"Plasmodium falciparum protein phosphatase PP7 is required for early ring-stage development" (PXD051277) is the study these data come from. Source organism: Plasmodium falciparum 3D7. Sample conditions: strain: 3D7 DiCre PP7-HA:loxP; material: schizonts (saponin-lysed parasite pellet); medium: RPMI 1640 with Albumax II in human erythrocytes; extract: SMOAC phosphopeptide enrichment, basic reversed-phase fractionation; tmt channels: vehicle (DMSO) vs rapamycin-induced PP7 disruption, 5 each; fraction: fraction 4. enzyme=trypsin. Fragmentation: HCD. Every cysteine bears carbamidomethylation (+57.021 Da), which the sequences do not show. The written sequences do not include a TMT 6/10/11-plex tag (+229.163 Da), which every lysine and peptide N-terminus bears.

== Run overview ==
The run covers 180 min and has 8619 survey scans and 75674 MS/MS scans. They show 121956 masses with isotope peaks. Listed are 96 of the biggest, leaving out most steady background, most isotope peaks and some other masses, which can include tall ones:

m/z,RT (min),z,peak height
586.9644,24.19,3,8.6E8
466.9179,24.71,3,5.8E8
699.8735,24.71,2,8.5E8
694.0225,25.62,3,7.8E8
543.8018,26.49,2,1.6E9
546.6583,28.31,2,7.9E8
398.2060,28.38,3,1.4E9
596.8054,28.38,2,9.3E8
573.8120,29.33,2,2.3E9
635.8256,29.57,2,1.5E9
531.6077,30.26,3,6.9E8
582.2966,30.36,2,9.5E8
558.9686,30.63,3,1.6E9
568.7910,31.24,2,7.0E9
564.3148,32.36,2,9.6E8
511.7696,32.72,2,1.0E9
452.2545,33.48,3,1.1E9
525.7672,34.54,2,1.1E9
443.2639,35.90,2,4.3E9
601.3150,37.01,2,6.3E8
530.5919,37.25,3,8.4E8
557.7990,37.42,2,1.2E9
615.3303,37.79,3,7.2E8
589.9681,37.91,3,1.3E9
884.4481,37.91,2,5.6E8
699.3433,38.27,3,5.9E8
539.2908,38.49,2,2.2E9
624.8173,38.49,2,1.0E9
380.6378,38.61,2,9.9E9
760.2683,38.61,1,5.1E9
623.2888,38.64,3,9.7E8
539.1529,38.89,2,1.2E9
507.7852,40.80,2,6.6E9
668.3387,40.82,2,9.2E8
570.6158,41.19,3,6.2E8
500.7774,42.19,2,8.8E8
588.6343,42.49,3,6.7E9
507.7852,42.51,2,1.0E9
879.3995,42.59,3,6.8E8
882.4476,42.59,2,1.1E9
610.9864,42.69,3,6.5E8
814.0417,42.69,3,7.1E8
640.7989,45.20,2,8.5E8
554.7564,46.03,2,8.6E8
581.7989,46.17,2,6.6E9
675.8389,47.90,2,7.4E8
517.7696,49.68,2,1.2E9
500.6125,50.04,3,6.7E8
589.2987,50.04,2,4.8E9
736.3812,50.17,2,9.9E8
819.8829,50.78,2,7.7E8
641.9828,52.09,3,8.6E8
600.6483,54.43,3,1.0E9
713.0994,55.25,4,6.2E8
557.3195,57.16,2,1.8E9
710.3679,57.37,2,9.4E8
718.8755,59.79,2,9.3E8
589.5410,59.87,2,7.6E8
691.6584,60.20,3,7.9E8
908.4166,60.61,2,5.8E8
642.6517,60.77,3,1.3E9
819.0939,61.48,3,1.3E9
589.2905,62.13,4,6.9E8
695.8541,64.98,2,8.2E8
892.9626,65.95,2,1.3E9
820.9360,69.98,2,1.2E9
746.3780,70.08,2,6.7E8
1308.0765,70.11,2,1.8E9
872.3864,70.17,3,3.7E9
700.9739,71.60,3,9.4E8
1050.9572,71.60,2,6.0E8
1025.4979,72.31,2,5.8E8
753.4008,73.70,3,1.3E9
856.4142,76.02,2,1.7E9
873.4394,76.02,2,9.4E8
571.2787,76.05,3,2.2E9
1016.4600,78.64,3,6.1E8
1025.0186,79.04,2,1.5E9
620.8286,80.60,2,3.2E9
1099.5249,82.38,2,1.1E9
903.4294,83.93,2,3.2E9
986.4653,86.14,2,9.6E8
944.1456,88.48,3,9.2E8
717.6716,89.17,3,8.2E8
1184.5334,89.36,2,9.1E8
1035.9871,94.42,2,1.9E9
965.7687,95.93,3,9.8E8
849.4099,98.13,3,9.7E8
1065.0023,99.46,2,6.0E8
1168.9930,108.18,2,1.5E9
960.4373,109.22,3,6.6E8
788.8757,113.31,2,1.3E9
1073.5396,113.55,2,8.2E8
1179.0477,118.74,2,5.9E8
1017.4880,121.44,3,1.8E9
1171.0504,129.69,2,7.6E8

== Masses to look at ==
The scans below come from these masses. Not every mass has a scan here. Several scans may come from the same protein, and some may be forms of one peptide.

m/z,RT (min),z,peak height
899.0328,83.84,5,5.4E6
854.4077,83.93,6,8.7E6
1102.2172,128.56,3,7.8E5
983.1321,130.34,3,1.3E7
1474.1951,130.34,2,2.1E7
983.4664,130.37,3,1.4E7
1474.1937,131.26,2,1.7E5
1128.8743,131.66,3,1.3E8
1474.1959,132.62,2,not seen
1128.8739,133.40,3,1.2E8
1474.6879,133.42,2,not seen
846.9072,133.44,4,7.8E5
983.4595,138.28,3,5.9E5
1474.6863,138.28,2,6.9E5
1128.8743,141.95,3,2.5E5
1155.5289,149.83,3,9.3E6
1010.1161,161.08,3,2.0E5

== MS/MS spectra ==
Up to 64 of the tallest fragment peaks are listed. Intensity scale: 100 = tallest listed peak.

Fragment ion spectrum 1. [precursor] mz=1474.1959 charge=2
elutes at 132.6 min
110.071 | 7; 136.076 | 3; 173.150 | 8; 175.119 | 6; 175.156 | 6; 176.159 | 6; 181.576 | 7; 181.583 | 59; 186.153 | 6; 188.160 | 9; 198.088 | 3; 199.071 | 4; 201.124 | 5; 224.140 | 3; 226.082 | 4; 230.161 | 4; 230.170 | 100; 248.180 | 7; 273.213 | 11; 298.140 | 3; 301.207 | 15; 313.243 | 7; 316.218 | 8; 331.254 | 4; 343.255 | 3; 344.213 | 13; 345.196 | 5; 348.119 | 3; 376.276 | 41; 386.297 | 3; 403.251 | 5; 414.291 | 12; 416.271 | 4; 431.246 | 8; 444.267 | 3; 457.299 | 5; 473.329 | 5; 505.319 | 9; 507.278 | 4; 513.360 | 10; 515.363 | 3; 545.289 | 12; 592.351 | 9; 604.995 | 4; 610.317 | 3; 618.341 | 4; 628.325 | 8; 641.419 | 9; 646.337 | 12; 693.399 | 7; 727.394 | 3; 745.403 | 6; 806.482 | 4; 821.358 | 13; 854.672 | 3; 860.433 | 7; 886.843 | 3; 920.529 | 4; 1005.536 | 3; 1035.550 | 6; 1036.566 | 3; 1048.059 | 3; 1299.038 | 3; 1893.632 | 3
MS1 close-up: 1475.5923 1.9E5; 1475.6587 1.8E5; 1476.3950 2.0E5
Peaks accounted for:
230.170  cleaved tag
316.218  a1
344.213  b1
376.276  y1
403.251  a2
431.246  b2
505.319  y2
545.289  b3
592.351  y3
618.341  a4
628.325  b4-H2O
646.337  b4
693.399  y4
727.394  b5-H2O
745.403  b5
806.482  y5
860.433  b6
920.529  y6
1035.550  y7
Candidates, best first:
1. NSNTVDS(ph)SENVEEVVDNLTSEK [possible, 60%]
2. NSNTVDSS(ph)ENVEEVVDNLTSEK [possible, 40%]
Protein: KS1 protein (PF3D7_1441100, Q8IL59)

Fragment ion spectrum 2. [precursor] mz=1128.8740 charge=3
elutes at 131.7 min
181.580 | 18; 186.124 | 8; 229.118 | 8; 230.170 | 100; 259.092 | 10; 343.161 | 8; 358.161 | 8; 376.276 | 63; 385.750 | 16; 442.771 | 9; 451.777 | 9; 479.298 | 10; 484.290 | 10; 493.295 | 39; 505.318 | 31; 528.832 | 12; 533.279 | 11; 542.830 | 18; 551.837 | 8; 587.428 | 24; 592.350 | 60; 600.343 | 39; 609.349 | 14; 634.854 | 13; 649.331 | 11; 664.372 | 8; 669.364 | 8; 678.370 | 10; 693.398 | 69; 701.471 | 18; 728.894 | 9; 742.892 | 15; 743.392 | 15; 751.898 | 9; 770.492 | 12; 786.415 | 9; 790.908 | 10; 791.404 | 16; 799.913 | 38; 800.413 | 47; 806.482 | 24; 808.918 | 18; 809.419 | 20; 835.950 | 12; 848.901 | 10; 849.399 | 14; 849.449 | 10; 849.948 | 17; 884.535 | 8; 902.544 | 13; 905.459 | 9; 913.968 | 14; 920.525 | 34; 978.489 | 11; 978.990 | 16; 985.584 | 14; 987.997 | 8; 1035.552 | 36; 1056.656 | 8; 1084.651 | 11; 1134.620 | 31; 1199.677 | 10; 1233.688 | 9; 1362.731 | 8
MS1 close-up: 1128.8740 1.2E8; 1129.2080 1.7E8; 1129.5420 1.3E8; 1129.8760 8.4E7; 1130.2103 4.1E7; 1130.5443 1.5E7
Peaks accounted for:
229.118  internal VE
230.170  cleaved tag
259.092  internal EE
343.161  internal ENV
358.161  internal VEE
376.276  y1
385.750  b3-H3PO4²⁺
442.771  b4-H3PO4²⁺
493.295  b5-H3PO4²⁺
505.318  y2
533.279  b5-H2O²⁺
542.830  b6-H3PO4²⁺
587.428  b1
592.350  y3
600.343  b7-H3PO4²⁺
649.331  b7²⁺
693.398  y4
701.471  b2
770.492  b3-H3PO4
806.482  y5
848.901  b11-H3PO4²⁺
849.399  b11-H3PO4²⁺+i
884.535  b4-H3PO4
920.525  y6
985.584  b5-H3PO4
1035.552  y7
1084.651  b6-H3PO4
1134.620  y8
1199.677  b7-H3PO4
1233.688  y9
1362.731  y10
Candidates, best first:
1. KNS(ph)NTVDSS(ph)ENVEEVVDNLTSEK [possible, 40%]
2. KNS(ph)NTVDS(ph)SENVEEVVDNLTSEK [unlikely, 30%]
3. KNSNT(ph)VDSS(ph)ENVEEVVDNLTSEK [unlikely, 15%]
4. KNSNT(ph)VDS(ph)SENVEEVVDNLTSEK [unlikely, 10%]
Protein: KS1 protein (PF3D7_1441100, Q8IL59)

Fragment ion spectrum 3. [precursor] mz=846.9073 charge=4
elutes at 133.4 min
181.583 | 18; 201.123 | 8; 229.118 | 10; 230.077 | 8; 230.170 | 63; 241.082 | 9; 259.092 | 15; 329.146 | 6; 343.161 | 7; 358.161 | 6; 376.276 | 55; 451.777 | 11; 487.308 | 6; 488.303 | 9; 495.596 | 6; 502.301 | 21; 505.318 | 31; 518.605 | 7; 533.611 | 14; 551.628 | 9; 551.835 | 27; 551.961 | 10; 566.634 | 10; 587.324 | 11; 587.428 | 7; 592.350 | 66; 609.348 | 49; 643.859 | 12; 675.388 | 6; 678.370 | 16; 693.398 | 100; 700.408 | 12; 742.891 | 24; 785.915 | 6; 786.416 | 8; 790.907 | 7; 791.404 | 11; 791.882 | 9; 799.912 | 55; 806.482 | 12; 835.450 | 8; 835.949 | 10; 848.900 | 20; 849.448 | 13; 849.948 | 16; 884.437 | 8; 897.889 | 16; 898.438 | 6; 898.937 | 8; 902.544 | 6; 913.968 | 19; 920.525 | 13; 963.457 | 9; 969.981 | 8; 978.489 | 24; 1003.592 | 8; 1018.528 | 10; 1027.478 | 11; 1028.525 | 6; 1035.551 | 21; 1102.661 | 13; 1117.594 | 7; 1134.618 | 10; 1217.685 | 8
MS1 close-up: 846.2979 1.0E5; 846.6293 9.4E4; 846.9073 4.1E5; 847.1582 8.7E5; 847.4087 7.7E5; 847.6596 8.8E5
Peaks accounted for:
201.123  internal TV
229.118  internal VE
230.077  internal DN
230.170  cleaved tag
241.082  internal EE-H2O
259.092  internal EE
329.146  internal VDN
343.161  internal ENV
358.161  internal VEE
376.276  y1
451.777  b4²⁺
487.308  y2-H2O
502.301  b5²⁺
505.318  y2
551.835  b6²⁺
587.428  b1
592.350  y3
609.348  b7²⁺
643.859  b8-H3PO4²⁺
675.388  y4-H2O
693.398  y4
791.882  b10-H3PO4²⁺
806.482  y5
848.900  b11-H3PO4²⁺
897.889  b11²⁺
898.438  b12-H3PO4²⁺
898.937  b12-H3PO4²⁺+i
902.544  b4
920.525  y6
1003.592  b5
1018.528  y7-NH3
1027.478  b14-H3PO4²⁺
1035.551  y7
1102.661  b6
1117.594  y8-NH3
1134.618  y8
1217.685  b7
Candidates, best first:
1. KNSNTVDS(ph)S(ph)ENVEEVVDNLTSEK [confident, 99%]
Protein: KS1 protein (PF3D7_1441100, Q8IL59)

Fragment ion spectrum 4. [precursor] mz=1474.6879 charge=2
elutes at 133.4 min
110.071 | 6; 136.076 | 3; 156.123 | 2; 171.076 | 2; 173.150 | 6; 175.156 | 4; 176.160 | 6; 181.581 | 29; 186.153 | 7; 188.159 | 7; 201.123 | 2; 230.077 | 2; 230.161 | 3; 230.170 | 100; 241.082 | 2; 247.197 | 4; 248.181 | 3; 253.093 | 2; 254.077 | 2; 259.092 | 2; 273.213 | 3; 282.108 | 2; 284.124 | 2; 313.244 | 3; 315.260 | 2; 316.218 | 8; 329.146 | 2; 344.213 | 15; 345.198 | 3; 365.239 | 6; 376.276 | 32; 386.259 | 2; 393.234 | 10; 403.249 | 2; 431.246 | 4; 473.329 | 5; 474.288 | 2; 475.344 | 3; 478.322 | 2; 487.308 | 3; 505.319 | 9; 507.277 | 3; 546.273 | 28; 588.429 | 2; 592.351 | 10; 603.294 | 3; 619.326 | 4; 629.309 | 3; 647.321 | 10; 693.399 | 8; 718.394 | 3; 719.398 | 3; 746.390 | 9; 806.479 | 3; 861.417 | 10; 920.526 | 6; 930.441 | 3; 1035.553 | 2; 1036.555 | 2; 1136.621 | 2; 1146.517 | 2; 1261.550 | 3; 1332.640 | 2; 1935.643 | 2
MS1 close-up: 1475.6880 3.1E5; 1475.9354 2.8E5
Against scan 3, this peptide measures about 436.24 Da lighter. Recurring here: scan 3's y1, y2, y3, y4, y5, y6 and y7.
Peaks accounted for:
230.170  cleaved tag
316.218  a1
329.146  internal VDN
344.213  b1
376.276  y1
403.249  a2
431.246  b2
487.308  y2-H2O
505.319  y2
546.273  b3
592.351  y3
629.309  b4-H3PO4
693.399  y4
746.390  y11²⁺
806.479  y5
920.526  y6
930.441  b7-H3PO4
1035.553  y7
1036.555  y7+i
1146.517  b9-H3PO4
Candidates, best first:
1. NSN(deam)T(ph)VDSSENVEEVVDNLTSEK [probable, 85%]
Protein: KS1 protein (PF3D7_1441100, Q8IL59)

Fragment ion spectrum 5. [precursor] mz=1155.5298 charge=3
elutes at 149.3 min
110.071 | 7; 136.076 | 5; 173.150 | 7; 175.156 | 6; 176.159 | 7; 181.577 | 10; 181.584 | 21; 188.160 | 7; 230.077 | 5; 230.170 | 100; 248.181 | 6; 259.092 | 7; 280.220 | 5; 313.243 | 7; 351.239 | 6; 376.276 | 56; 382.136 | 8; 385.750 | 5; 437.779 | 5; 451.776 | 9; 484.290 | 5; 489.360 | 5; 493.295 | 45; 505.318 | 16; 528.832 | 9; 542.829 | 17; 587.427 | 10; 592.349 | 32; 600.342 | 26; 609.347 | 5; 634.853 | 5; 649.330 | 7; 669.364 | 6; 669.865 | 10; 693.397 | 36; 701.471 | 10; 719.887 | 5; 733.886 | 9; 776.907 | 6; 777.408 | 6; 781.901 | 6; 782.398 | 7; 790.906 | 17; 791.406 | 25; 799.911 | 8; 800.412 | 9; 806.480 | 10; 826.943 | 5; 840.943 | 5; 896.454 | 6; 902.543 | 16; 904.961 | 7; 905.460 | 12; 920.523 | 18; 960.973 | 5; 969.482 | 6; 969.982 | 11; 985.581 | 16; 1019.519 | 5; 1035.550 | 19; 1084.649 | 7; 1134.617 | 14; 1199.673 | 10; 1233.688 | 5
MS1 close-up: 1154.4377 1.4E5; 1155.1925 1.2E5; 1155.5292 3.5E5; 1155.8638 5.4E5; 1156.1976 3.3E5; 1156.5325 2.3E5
Relative to scan 3, this peptide measures about 79.97 Da heavier. The peaks in common include that scan's y1, y2, y3, y4, y5, y6, y7 and y8. Moved by the same mass, divided by the ion's charge: scan 3's b7²⁺ to 649.330.
Peaks accounted for:
230.077  internal DN
230.170  cleaved tag
259.092  internal EE
351.239  b2²⁺
376.276  y1
385.750  b3-H2O²⁺
451.776  b4²⁺
493.295  b5-H3PO4²⁺
505.318  y2
542.829  b6-H3PO4²⁺
587.427  b1
592.349  y3
600.342  b7-H3PO4²⁺
649.330  b7²⁺
693.397  y4
701.471  b2
806.480  y5
902.543  b4
920.523  y6
985.581  b5-H3PO4
1035.550  y7
1084.649  b6-H3PO4
1134.617  y8
1199.673  b7-H3PO4
1233.688  y9
Candidates, best first:
1. KNSNT(ph)VDS(ph)S(ph)ENVEEVVDNLTSEK [probable, 95%]
Protein: KS1 protein (PF3D7_1441100, Q8IL59)

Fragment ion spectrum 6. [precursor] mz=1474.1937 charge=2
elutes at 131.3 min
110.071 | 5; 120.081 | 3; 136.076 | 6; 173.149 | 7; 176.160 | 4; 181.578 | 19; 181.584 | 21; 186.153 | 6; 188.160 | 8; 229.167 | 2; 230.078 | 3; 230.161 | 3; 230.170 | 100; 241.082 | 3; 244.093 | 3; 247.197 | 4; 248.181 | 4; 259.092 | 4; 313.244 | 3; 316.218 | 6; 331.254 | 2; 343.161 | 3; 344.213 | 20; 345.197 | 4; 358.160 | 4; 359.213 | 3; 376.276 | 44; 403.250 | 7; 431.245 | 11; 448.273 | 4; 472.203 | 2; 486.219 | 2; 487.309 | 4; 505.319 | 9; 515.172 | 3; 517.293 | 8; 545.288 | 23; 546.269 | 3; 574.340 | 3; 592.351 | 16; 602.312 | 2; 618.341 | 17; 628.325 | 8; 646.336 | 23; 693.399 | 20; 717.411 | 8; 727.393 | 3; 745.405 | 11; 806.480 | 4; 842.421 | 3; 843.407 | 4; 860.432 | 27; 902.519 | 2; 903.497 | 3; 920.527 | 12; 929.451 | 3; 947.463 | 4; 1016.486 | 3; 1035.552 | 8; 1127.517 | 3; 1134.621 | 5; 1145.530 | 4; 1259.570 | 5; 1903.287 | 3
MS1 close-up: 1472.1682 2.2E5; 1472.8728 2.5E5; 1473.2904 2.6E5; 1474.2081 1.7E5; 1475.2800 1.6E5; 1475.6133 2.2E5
Compared with scan 4, this peptide measures about 0.99 Da lighter. The peaks in common include that scan's b2, y1, y2, y3, y4, y5, y6 and y7. Shifted by that mass: scan 4's b3 to 545.288.
Peaks accounted for:
230.078  internal DN
230.170  cleaved tag
241.082  internal EE-H2O
244.093  internal EN
259.092  internal EE
316.218  a1
343.161  internal ENV
344.213  b1
358.160  internal VEE
376.276  y1
403.250  a2
431.245  b2
472.203  internal ENVE
487.309  y2-H2O
505.319  y2
517.293  a3
545.288  b3
574.340  y3-H2O
592.351  y3
618.341  a4
628.325  b4-H2O
646.336  b4
693.399  y4
717.411  a5
727.393  b5-H2O
745.405  b5
806.480  y5
842.421  b6-H2O
843.407  b6-NH3
860.432  b6
902.519  y6-H2O
903.497  y6-NH3
920.527  y6
929.451  b7-H2O
947.463  b7
1016.486  b8-H3PO4
1035.552  y7
1134.621  y8
1145.530  b9-H3PO4
1259.570  b10-H3PO4
Candidates, best first:
1. NSNTVDSS(ph)ENVEEVVDNLTSEK [probable, 90%]
2. NSNTVDS(ph)SENVEEVVDNLTSEK [unlikely, 5%]
Protein: KS1 protein (PF3D7_1441100, Q8IL59)

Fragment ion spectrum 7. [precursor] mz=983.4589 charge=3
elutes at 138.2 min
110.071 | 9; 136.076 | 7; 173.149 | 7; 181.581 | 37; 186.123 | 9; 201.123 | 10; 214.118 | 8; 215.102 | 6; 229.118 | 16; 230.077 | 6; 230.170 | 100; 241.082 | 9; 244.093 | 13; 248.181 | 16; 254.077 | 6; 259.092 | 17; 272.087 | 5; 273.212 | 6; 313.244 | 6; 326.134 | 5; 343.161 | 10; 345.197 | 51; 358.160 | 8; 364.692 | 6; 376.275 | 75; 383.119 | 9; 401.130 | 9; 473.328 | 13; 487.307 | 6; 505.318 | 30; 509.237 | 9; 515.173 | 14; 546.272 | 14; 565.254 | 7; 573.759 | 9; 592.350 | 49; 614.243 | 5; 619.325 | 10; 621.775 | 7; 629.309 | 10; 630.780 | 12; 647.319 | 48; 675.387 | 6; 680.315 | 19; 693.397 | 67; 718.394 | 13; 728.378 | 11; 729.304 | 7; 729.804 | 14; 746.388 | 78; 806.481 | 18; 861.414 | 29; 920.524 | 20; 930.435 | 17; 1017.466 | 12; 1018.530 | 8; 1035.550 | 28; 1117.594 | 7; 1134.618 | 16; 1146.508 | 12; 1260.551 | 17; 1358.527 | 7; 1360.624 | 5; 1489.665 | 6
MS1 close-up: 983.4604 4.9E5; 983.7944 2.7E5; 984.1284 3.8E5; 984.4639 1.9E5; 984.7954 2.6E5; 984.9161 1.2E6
The same neutral mass as scan 4, in a different charge state, but 5 min later. A modification may sit on another residue here, which would move the fragments between the two sites. Shared peaks include that scan's y1, y2, y3, y4, y5, y6, y7 and y11²⁺.
Peaks accounted for:
186.123  internal NV-CO
201.123  internal TV
214.118  internal NV
215.102  internal VD
229.118  internal VE
230.077  internal DN
230.170  cleaved tag
241.082  internal EE-H2O
244.093  internal EN
259.092  internal EE
343.161  internal ENV
345.197  b1
358.160  internal VEE
376.275  y1
487.307  y2-H2O
505.318  y2
592.350  y3
629.309  b4-H3PO4
675.387  y4-H2O
693.397  y4
728.378  b5-H3PO4
746.388  y11²⁺
806.481  y5
920.524  y6
930.435  b7-H3PO4
1017.466  b8-H3PO4
1018.530  y7-NH3
1035.550  y7
1117.594  y8-NH3
1134.618  y8
1146.508  b9-H3PO4
1260.551  b10-H3PO4
1358.527  b10
Candidates, best first:
1. N(deam)S(ph)NTVDSSENVEEVVDNLTSEK [probable, 85%]
2. NS(ph)N(deam)TVDSSENVEEVVDNLTSEK [unlikely, 5%]
Protein: KS1 protein (PF3D7_1441100, Q8IL59)

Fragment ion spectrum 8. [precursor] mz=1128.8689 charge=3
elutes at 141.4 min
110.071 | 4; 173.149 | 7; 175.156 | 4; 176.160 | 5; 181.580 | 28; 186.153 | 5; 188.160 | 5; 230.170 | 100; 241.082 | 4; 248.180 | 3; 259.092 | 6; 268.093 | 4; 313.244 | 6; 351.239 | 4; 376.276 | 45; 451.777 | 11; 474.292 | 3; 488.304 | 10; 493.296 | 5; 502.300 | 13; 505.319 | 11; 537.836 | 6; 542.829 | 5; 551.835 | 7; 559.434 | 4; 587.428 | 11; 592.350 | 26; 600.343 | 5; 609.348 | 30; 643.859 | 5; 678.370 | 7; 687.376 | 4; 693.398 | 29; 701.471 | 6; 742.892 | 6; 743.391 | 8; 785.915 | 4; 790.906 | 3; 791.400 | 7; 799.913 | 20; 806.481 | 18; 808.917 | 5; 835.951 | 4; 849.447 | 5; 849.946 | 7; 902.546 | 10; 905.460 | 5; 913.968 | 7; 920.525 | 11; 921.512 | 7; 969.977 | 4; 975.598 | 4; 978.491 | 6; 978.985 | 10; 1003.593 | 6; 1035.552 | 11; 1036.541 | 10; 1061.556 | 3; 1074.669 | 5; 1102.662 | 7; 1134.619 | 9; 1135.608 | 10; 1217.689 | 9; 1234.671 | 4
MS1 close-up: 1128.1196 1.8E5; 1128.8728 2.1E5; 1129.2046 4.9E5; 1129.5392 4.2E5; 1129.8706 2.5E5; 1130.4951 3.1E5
The same neutral mass as scan 3, at another charge, but 8 min later. Shared peaks include that scan's y1, y2, y3, y4, y5, y6, y7 and y8.
Peaks accounted for:
230.170  cleaved tag
241.082  internal EE-H2O
259.092  internal EE
351.239  b2²⁺
376.276  y1
451.777  b4²⁺
493.296  b5-H2O²⁺
502.300  b5²⁺
505.319  y2
542.829  b6-H2O²⁺
551.835  b6²⁺
559.434  a1
587.428  b1
592.350  y3
600.343  b7-H2O²⁺
609.348  b7²⁺
643.859  b8-H3PO4²⁺
693.398  y4
701.471  b2
806.481  y5
902.546  b4
920.525  y6
975.598  a5
1003.593  b5
1035.552  y7
1074.669  a6
1102.662  b6
1134.619  y8
1217.689  b7
Candidates, best first:
1. KNSNTVDS(ph)S(ph)ENVEEVVDNLTSEK [confident, 99%]
Protein: KS1 protein (PF3D7_1441100, Q8IL59)

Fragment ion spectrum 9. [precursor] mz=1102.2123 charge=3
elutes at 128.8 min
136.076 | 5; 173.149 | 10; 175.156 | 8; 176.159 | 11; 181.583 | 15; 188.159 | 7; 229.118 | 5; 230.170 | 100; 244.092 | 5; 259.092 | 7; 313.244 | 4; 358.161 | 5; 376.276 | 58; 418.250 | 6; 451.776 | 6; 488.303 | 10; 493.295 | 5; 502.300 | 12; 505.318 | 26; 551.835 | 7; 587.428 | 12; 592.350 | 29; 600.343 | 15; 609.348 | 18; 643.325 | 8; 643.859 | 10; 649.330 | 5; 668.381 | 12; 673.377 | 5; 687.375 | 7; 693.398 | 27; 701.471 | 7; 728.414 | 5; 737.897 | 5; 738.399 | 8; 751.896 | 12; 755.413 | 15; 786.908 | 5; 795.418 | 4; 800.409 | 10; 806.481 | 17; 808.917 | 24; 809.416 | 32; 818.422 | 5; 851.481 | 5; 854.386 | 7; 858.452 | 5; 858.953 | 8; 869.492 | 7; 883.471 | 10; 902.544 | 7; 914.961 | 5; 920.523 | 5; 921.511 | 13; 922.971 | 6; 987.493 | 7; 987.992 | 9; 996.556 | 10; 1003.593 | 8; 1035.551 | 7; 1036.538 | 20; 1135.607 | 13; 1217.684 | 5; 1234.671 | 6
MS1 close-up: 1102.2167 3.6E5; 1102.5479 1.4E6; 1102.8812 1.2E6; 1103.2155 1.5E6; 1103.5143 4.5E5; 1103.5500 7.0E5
Against scan 8, this peptide measures about 79.97 Da lighter. Recurring here: scan 8's b7²⁺, y1, y2, y3, y4, y5, y6 and y7.
Peaks accounted for:
229.118  internal VE
230.170  cleaved tag
244.092  internal EN
259.092  internal EE
358.161  internal VEE
376.276  y1
451.776  b4²⁺
493.295  b5-H2O²⁺
502.300  b5²⁺
505.318  y2
551.835  b6²⁺
587.428  b1
592.350  y3
600.343  b7-H2O²⁺
609.348  b7²⁺
643.859  b8-H3PO4²⁺
687.375  b9-H3PO4²⁺
693.398  y4
701.471  b2
751.896  b10-H3PO4²⁺
806.481  y5
808.917  b11-H3PO4²⁺
809.416  b11-H3PO4²⁺+i
858.452  b12-H3PO4²⁺
858.953  b12-H3PO4²⁺+i
902.544  b4
920.523  y6
922.971  b13-H3PO4²⁺
987.493  b14-H3PO4²⁺
987.992  b14-H3PO4²⁺+i
1003.593  b5
1035.551  y7
1217.684  b7
Candidates, best first:
1. KNSNTVDS(ph)SENVEEVVDNLTSEK [likely, 80%]
2. KNSNTVDSS(ph)ENVEEVVDNLTSEK [unlikely, 10%]
Protein: KS1 protein (PF3D7_1441100, Q8IL59)

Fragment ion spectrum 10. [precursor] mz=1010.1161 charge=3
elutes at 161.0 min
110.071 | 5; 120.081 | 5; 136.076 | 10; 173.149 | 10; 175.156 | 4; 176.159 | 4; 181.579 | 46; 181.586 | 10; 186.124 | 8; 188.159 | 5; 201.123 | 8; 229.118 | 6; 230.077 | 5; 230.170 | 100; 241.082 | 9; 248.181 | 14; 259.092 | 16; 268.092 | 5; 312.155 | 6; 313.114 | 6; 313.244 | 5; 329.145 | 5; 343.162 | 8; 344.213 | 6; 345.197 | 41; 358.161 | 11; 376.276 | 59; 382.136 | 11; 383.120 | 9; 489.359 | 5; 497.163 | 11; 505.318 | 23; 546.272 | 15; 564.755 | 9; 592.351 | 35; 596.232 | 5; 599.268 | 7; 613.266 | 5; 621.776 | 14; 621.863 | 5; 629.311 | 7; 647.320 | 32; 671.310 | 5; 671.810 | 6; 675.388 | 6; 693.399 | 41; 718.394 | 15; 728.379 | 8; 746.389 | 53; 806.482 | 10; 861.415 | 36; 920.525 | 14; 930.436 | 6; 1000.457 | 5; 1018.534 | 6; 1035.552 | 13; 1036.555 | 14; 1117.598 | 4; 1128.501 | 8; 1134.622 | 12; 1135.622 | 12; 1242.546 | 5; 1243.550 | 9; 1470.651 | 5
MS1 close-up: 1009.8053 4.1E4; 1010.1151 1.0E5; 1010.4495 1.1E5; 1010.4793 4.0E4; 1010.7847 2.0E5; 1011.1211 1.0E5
Peaks accounted for:
230.170  cleaved tag
329.145  internal VDN
343.162  internal ENV
344.213  b1
358.161  internal VEE
376.276  y1
505.318  y2
592.351  y3
629.311  b4-NH3
675.388  y4-H2O
693.399  y4
728.379  b5-NH3
746.389  y11²⁺
806.482  y5
920.525  y6
1018.534  y7-NH3
1035.552  y7
1036.555  y7+i
1117.598  y8-NH3
1134.622  y8
1135.622  y8+i
Candidates, best first:
1. NSNTVDS(ph)S(ph)ENVEEVVDNLTSEK isolated at M+1 [unlikely, 25%]
2. N(deam)S(ph)NT(ph)VDSSENVEEVVDNLTSEK [unlikely, 25%]
3. NS(ph)NT(ph)VDSSEN(deam)VEEVVDNLTSEK [unlikely, 20%]
4. NS(ph)N(deam)T(ph)VDSSENVEEVVDNLTSEK [unlikely, 10%]
Protein: KS1 protein (PF3D7_1441100, Q8IL59), if the peptide is right

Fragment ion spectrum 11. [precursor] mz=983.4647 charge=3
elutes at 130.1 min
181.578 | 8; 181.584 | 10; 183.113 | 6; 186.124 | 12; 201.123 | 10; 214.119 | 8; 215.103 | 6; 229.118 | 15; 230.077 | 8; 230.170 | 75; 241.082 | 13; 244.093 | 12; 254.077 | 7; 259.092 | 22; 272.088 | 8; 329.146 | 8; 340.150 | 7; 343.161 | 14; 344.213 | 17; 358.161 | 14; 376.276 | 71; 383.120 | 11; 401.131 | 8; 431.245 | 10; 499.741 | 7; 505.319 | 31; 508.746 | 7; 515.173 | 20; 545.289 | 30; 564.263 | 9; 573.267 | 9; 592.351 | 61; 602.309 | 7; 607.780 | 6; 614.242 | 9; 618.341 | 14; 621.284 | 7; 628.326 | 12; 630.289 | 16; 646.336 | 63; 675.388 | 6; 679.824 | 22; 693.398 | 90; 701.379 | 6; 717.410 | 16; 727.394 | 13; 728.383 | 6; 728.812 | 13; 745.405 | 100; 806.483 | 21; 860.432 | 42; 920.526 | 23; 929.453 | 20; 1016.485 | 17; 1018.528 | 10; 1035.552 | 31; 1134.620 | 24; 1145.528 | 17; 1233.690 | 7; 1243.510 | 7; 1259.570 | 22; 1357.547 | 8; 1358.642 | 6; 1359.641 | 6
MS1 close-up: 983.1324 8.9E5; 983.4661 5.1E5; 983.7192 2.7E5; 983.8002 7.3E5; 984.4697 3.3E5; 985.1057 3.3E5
Peaks accounted for:
183.113  internal TV-H2O
186.124  internal NV-CO
201.123  internal TV
214.119  internal NV
215.103  internal VD
229.118  internal VE
230.077  internal DN
230.170  cleaved tag
241.082  internal EE-H2O
244.093  internal EN
259.092  internal EE
329.146  internal VDN
340.150  internal VEE-H2O
343.161  internal ENV
344.213  b1
358.161  internal VEE
376.276  y1
431.245  b2
505.319  y2
545.289  b3
592.351  y3
618.341  a4
628.326  b4-H2O
646.336  b4
675.388  y4-H2O
693.398  y4
717.410  a5
727.394  b5-H2O
728.383  b5-NH3
745.405  b5
806.483  y5
860.432  b6
920.526  y6
929.453  b7-H3PO4
1016.485  b8-H3PO4
1018.528  y7-NH3
1035.552  y7
1134.620  y8
1145.528  b9-H3PO4
1233.690  y9
1243.510  b9
1259.570  b10-H3PO4
1357.547  b10
1358.642  b11-H3PO4
1359.641  b11-H3PO4+i
Candidates, best first:
1. NSNTVDS(ph)SENVEEVVDNLTSEK isolated at M+1 [likely, 80%]
2. NSNTVDSS(ph)ENVEEVVDNLTSEK isolated at M+1 [unlikely, 20%]
Protein: KS1 protein (PF3D7_1441100, Q8IL59)

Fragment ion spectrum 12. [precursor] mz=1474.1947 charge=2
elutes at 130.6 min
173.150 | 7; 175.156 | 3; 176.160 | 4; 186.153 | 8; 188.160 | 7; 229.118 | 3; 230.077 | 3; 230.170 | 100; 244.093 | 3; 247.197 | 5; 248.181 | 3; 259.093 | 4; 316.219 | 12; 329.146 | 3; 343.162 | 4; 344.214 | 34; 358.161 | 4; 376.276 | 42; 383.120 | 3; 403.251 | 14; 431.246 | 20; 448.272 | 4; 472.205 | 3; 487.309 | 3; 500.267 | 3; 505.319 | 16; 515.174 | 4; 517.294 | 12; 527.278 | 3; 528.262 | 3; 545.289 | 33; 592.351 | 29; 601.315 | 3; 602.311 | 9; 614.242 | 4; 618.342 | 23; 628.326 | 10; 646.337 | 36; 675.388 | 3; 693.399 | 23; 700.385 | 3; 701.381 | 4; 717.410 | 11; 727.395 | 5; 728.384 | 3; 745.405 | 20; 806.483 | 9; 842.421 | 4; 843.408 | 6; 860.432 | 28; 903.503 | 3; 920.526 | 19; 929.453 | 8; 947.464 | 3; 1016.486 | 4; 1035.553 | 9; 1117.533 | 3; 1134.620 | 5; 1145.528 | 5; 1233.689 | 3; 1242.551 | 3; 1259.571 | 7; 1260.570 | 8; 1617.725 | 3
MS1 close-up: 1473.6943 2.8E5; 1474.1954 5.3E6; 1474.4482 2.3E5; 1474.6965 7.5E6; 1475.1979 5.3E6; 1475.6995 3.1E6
Same precursor as scan 6. The peaks in common include scan 6's y1, y2, y3, y4, y5, y6, y7 and y8.
Peaks accounted for:
229.118  internal VE
230.077  internal DN
230.170  cleaved tag
244.093  internal EN
259.093  internal EE
316.219  a1
329.146  internal VDN
343.162  internal ENV
344.214  b1
358.161  internal VEE
376.276  y1
403.251  a2
431.246  b2
472.205  internal ENVE
487.309  y2-H2O
505.319  y2
517.294  a3
527.278  b3-H2O
528.262  b3-NH3
545.289  b3
592.351  y3
618.342  a4
628.326  b4-H2O
646.337  b4
675.388  y4-H2O
693.399  y4
717.410  a5
727.395  b5-H2O
728.384  b5-NH3
745.405  b5
806.483  y5
842.421  b6-H2O
843.408  b6-NH3
860.432  b6
903.503  y6-NH3
920.526  y6
929.453  b7-H2O
947.464  b7
1016.486  b8-H3PO4
1035.553  y7
1134.620  y8
1145.528  b9-H3PO4
1233.689  y9
1259.571  b10-H3PO4
1260.570  b10-H3PO4+i
Candidates, best first:
1. NSNTVDSS(ph)ENVEEVVDNLTSEK [probable, 85%]
2. NSNTVDS(ph)SENVEEVVDNLTSEK [unlikely, 15%]
Protein: KS1 protein (PF3D7_1441100, Q8IL59)

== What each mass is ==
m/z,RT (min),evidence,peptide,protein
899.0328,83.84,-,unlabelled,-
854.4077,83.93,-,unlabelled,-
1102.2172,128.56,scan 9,KNSNTVDS(ph)SENVEEVVDNLTSEK (site uncertain),KS1 protein (Q8IL59)
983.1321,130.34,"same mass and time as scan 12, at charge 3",NSNTVDSS(ph)ENVEEVVDNLTSEK (site uncertain),KS1 protein (Q8IL59)
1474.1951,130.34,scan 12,NSNTVDSS(ph)ENVEEVVDNLTSEK (site uncertain),KS1 protein (Q8IL59)
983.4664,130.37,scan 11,NSNTVDS(ph)SENVEEVVDNLTSEK isolated at M+1 (site uncertain),KS1 protein (Q8IL59)
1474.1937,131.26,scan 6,NSNTVDSS(ph)ENVEEVVDNLTSEK (site uncertain),KS1 protein (Q8IL59)
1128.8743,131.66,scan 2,KNS(ph)NTVDSS(ph)ENVEEVVDNLTSEK (site uncertain),KS1 protein (Q8IL59)
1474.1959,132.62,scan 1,NSNTVDS(ph)SENVEEVVDNLTSEK (site uncertain),KS1 protein (Q8IL59)
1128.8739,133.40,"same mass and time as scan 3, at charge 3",KNSNTVDS(ph)S(ph)ENVEEVVDNLTSEK,KS1 protein (Q8IL59)
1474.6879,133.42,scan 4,NSN(deam)T(ph)VDSSENVEEVVDNLTSEK,KS1 protein (Q8IL59)
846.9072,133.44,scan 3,KNSNTVDS(ph)S(ph)ENVEEVVDNLTSEK,KS1 protein (Q8IL59)
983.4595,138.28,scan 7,N(deam)S(ph)NTVDSSENVEEVVDNLTSEK,KS1 protein (Q8IL59)
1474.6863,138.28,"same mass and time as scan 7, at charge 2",N(deam)S(ph)NTVDSSENVEEVVDNLTSEK,KS1 protein (Q8IL59)
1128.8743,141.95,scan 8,KNSNTVDS(ph)S(ph)ENVEEVVDNLTSEK,KS1 protein (Q8IL59)
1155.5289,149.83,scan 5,KNSNT(ph)VDS(ph)S(ph)ENVEEVVDNLTSEK,KS1 protein (Q8IL59)
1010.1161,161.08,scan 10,NSNTVDS(ph)S(ph)ENVEEVVDNLTSEK isolated at M+1 (only a guess),"KS1 protein (Q8IL59), if the peptide is right"

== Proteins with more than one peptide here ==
- Scans 1, 2, 3, 4, 5, 6, 7, 8, 9, 11 and 12: 2 peptides of KS1 protein (PF3D7_1441100, Q8IL59). These scans cover residues 5-27 of its 227 residues. Scan 10 may belong here too.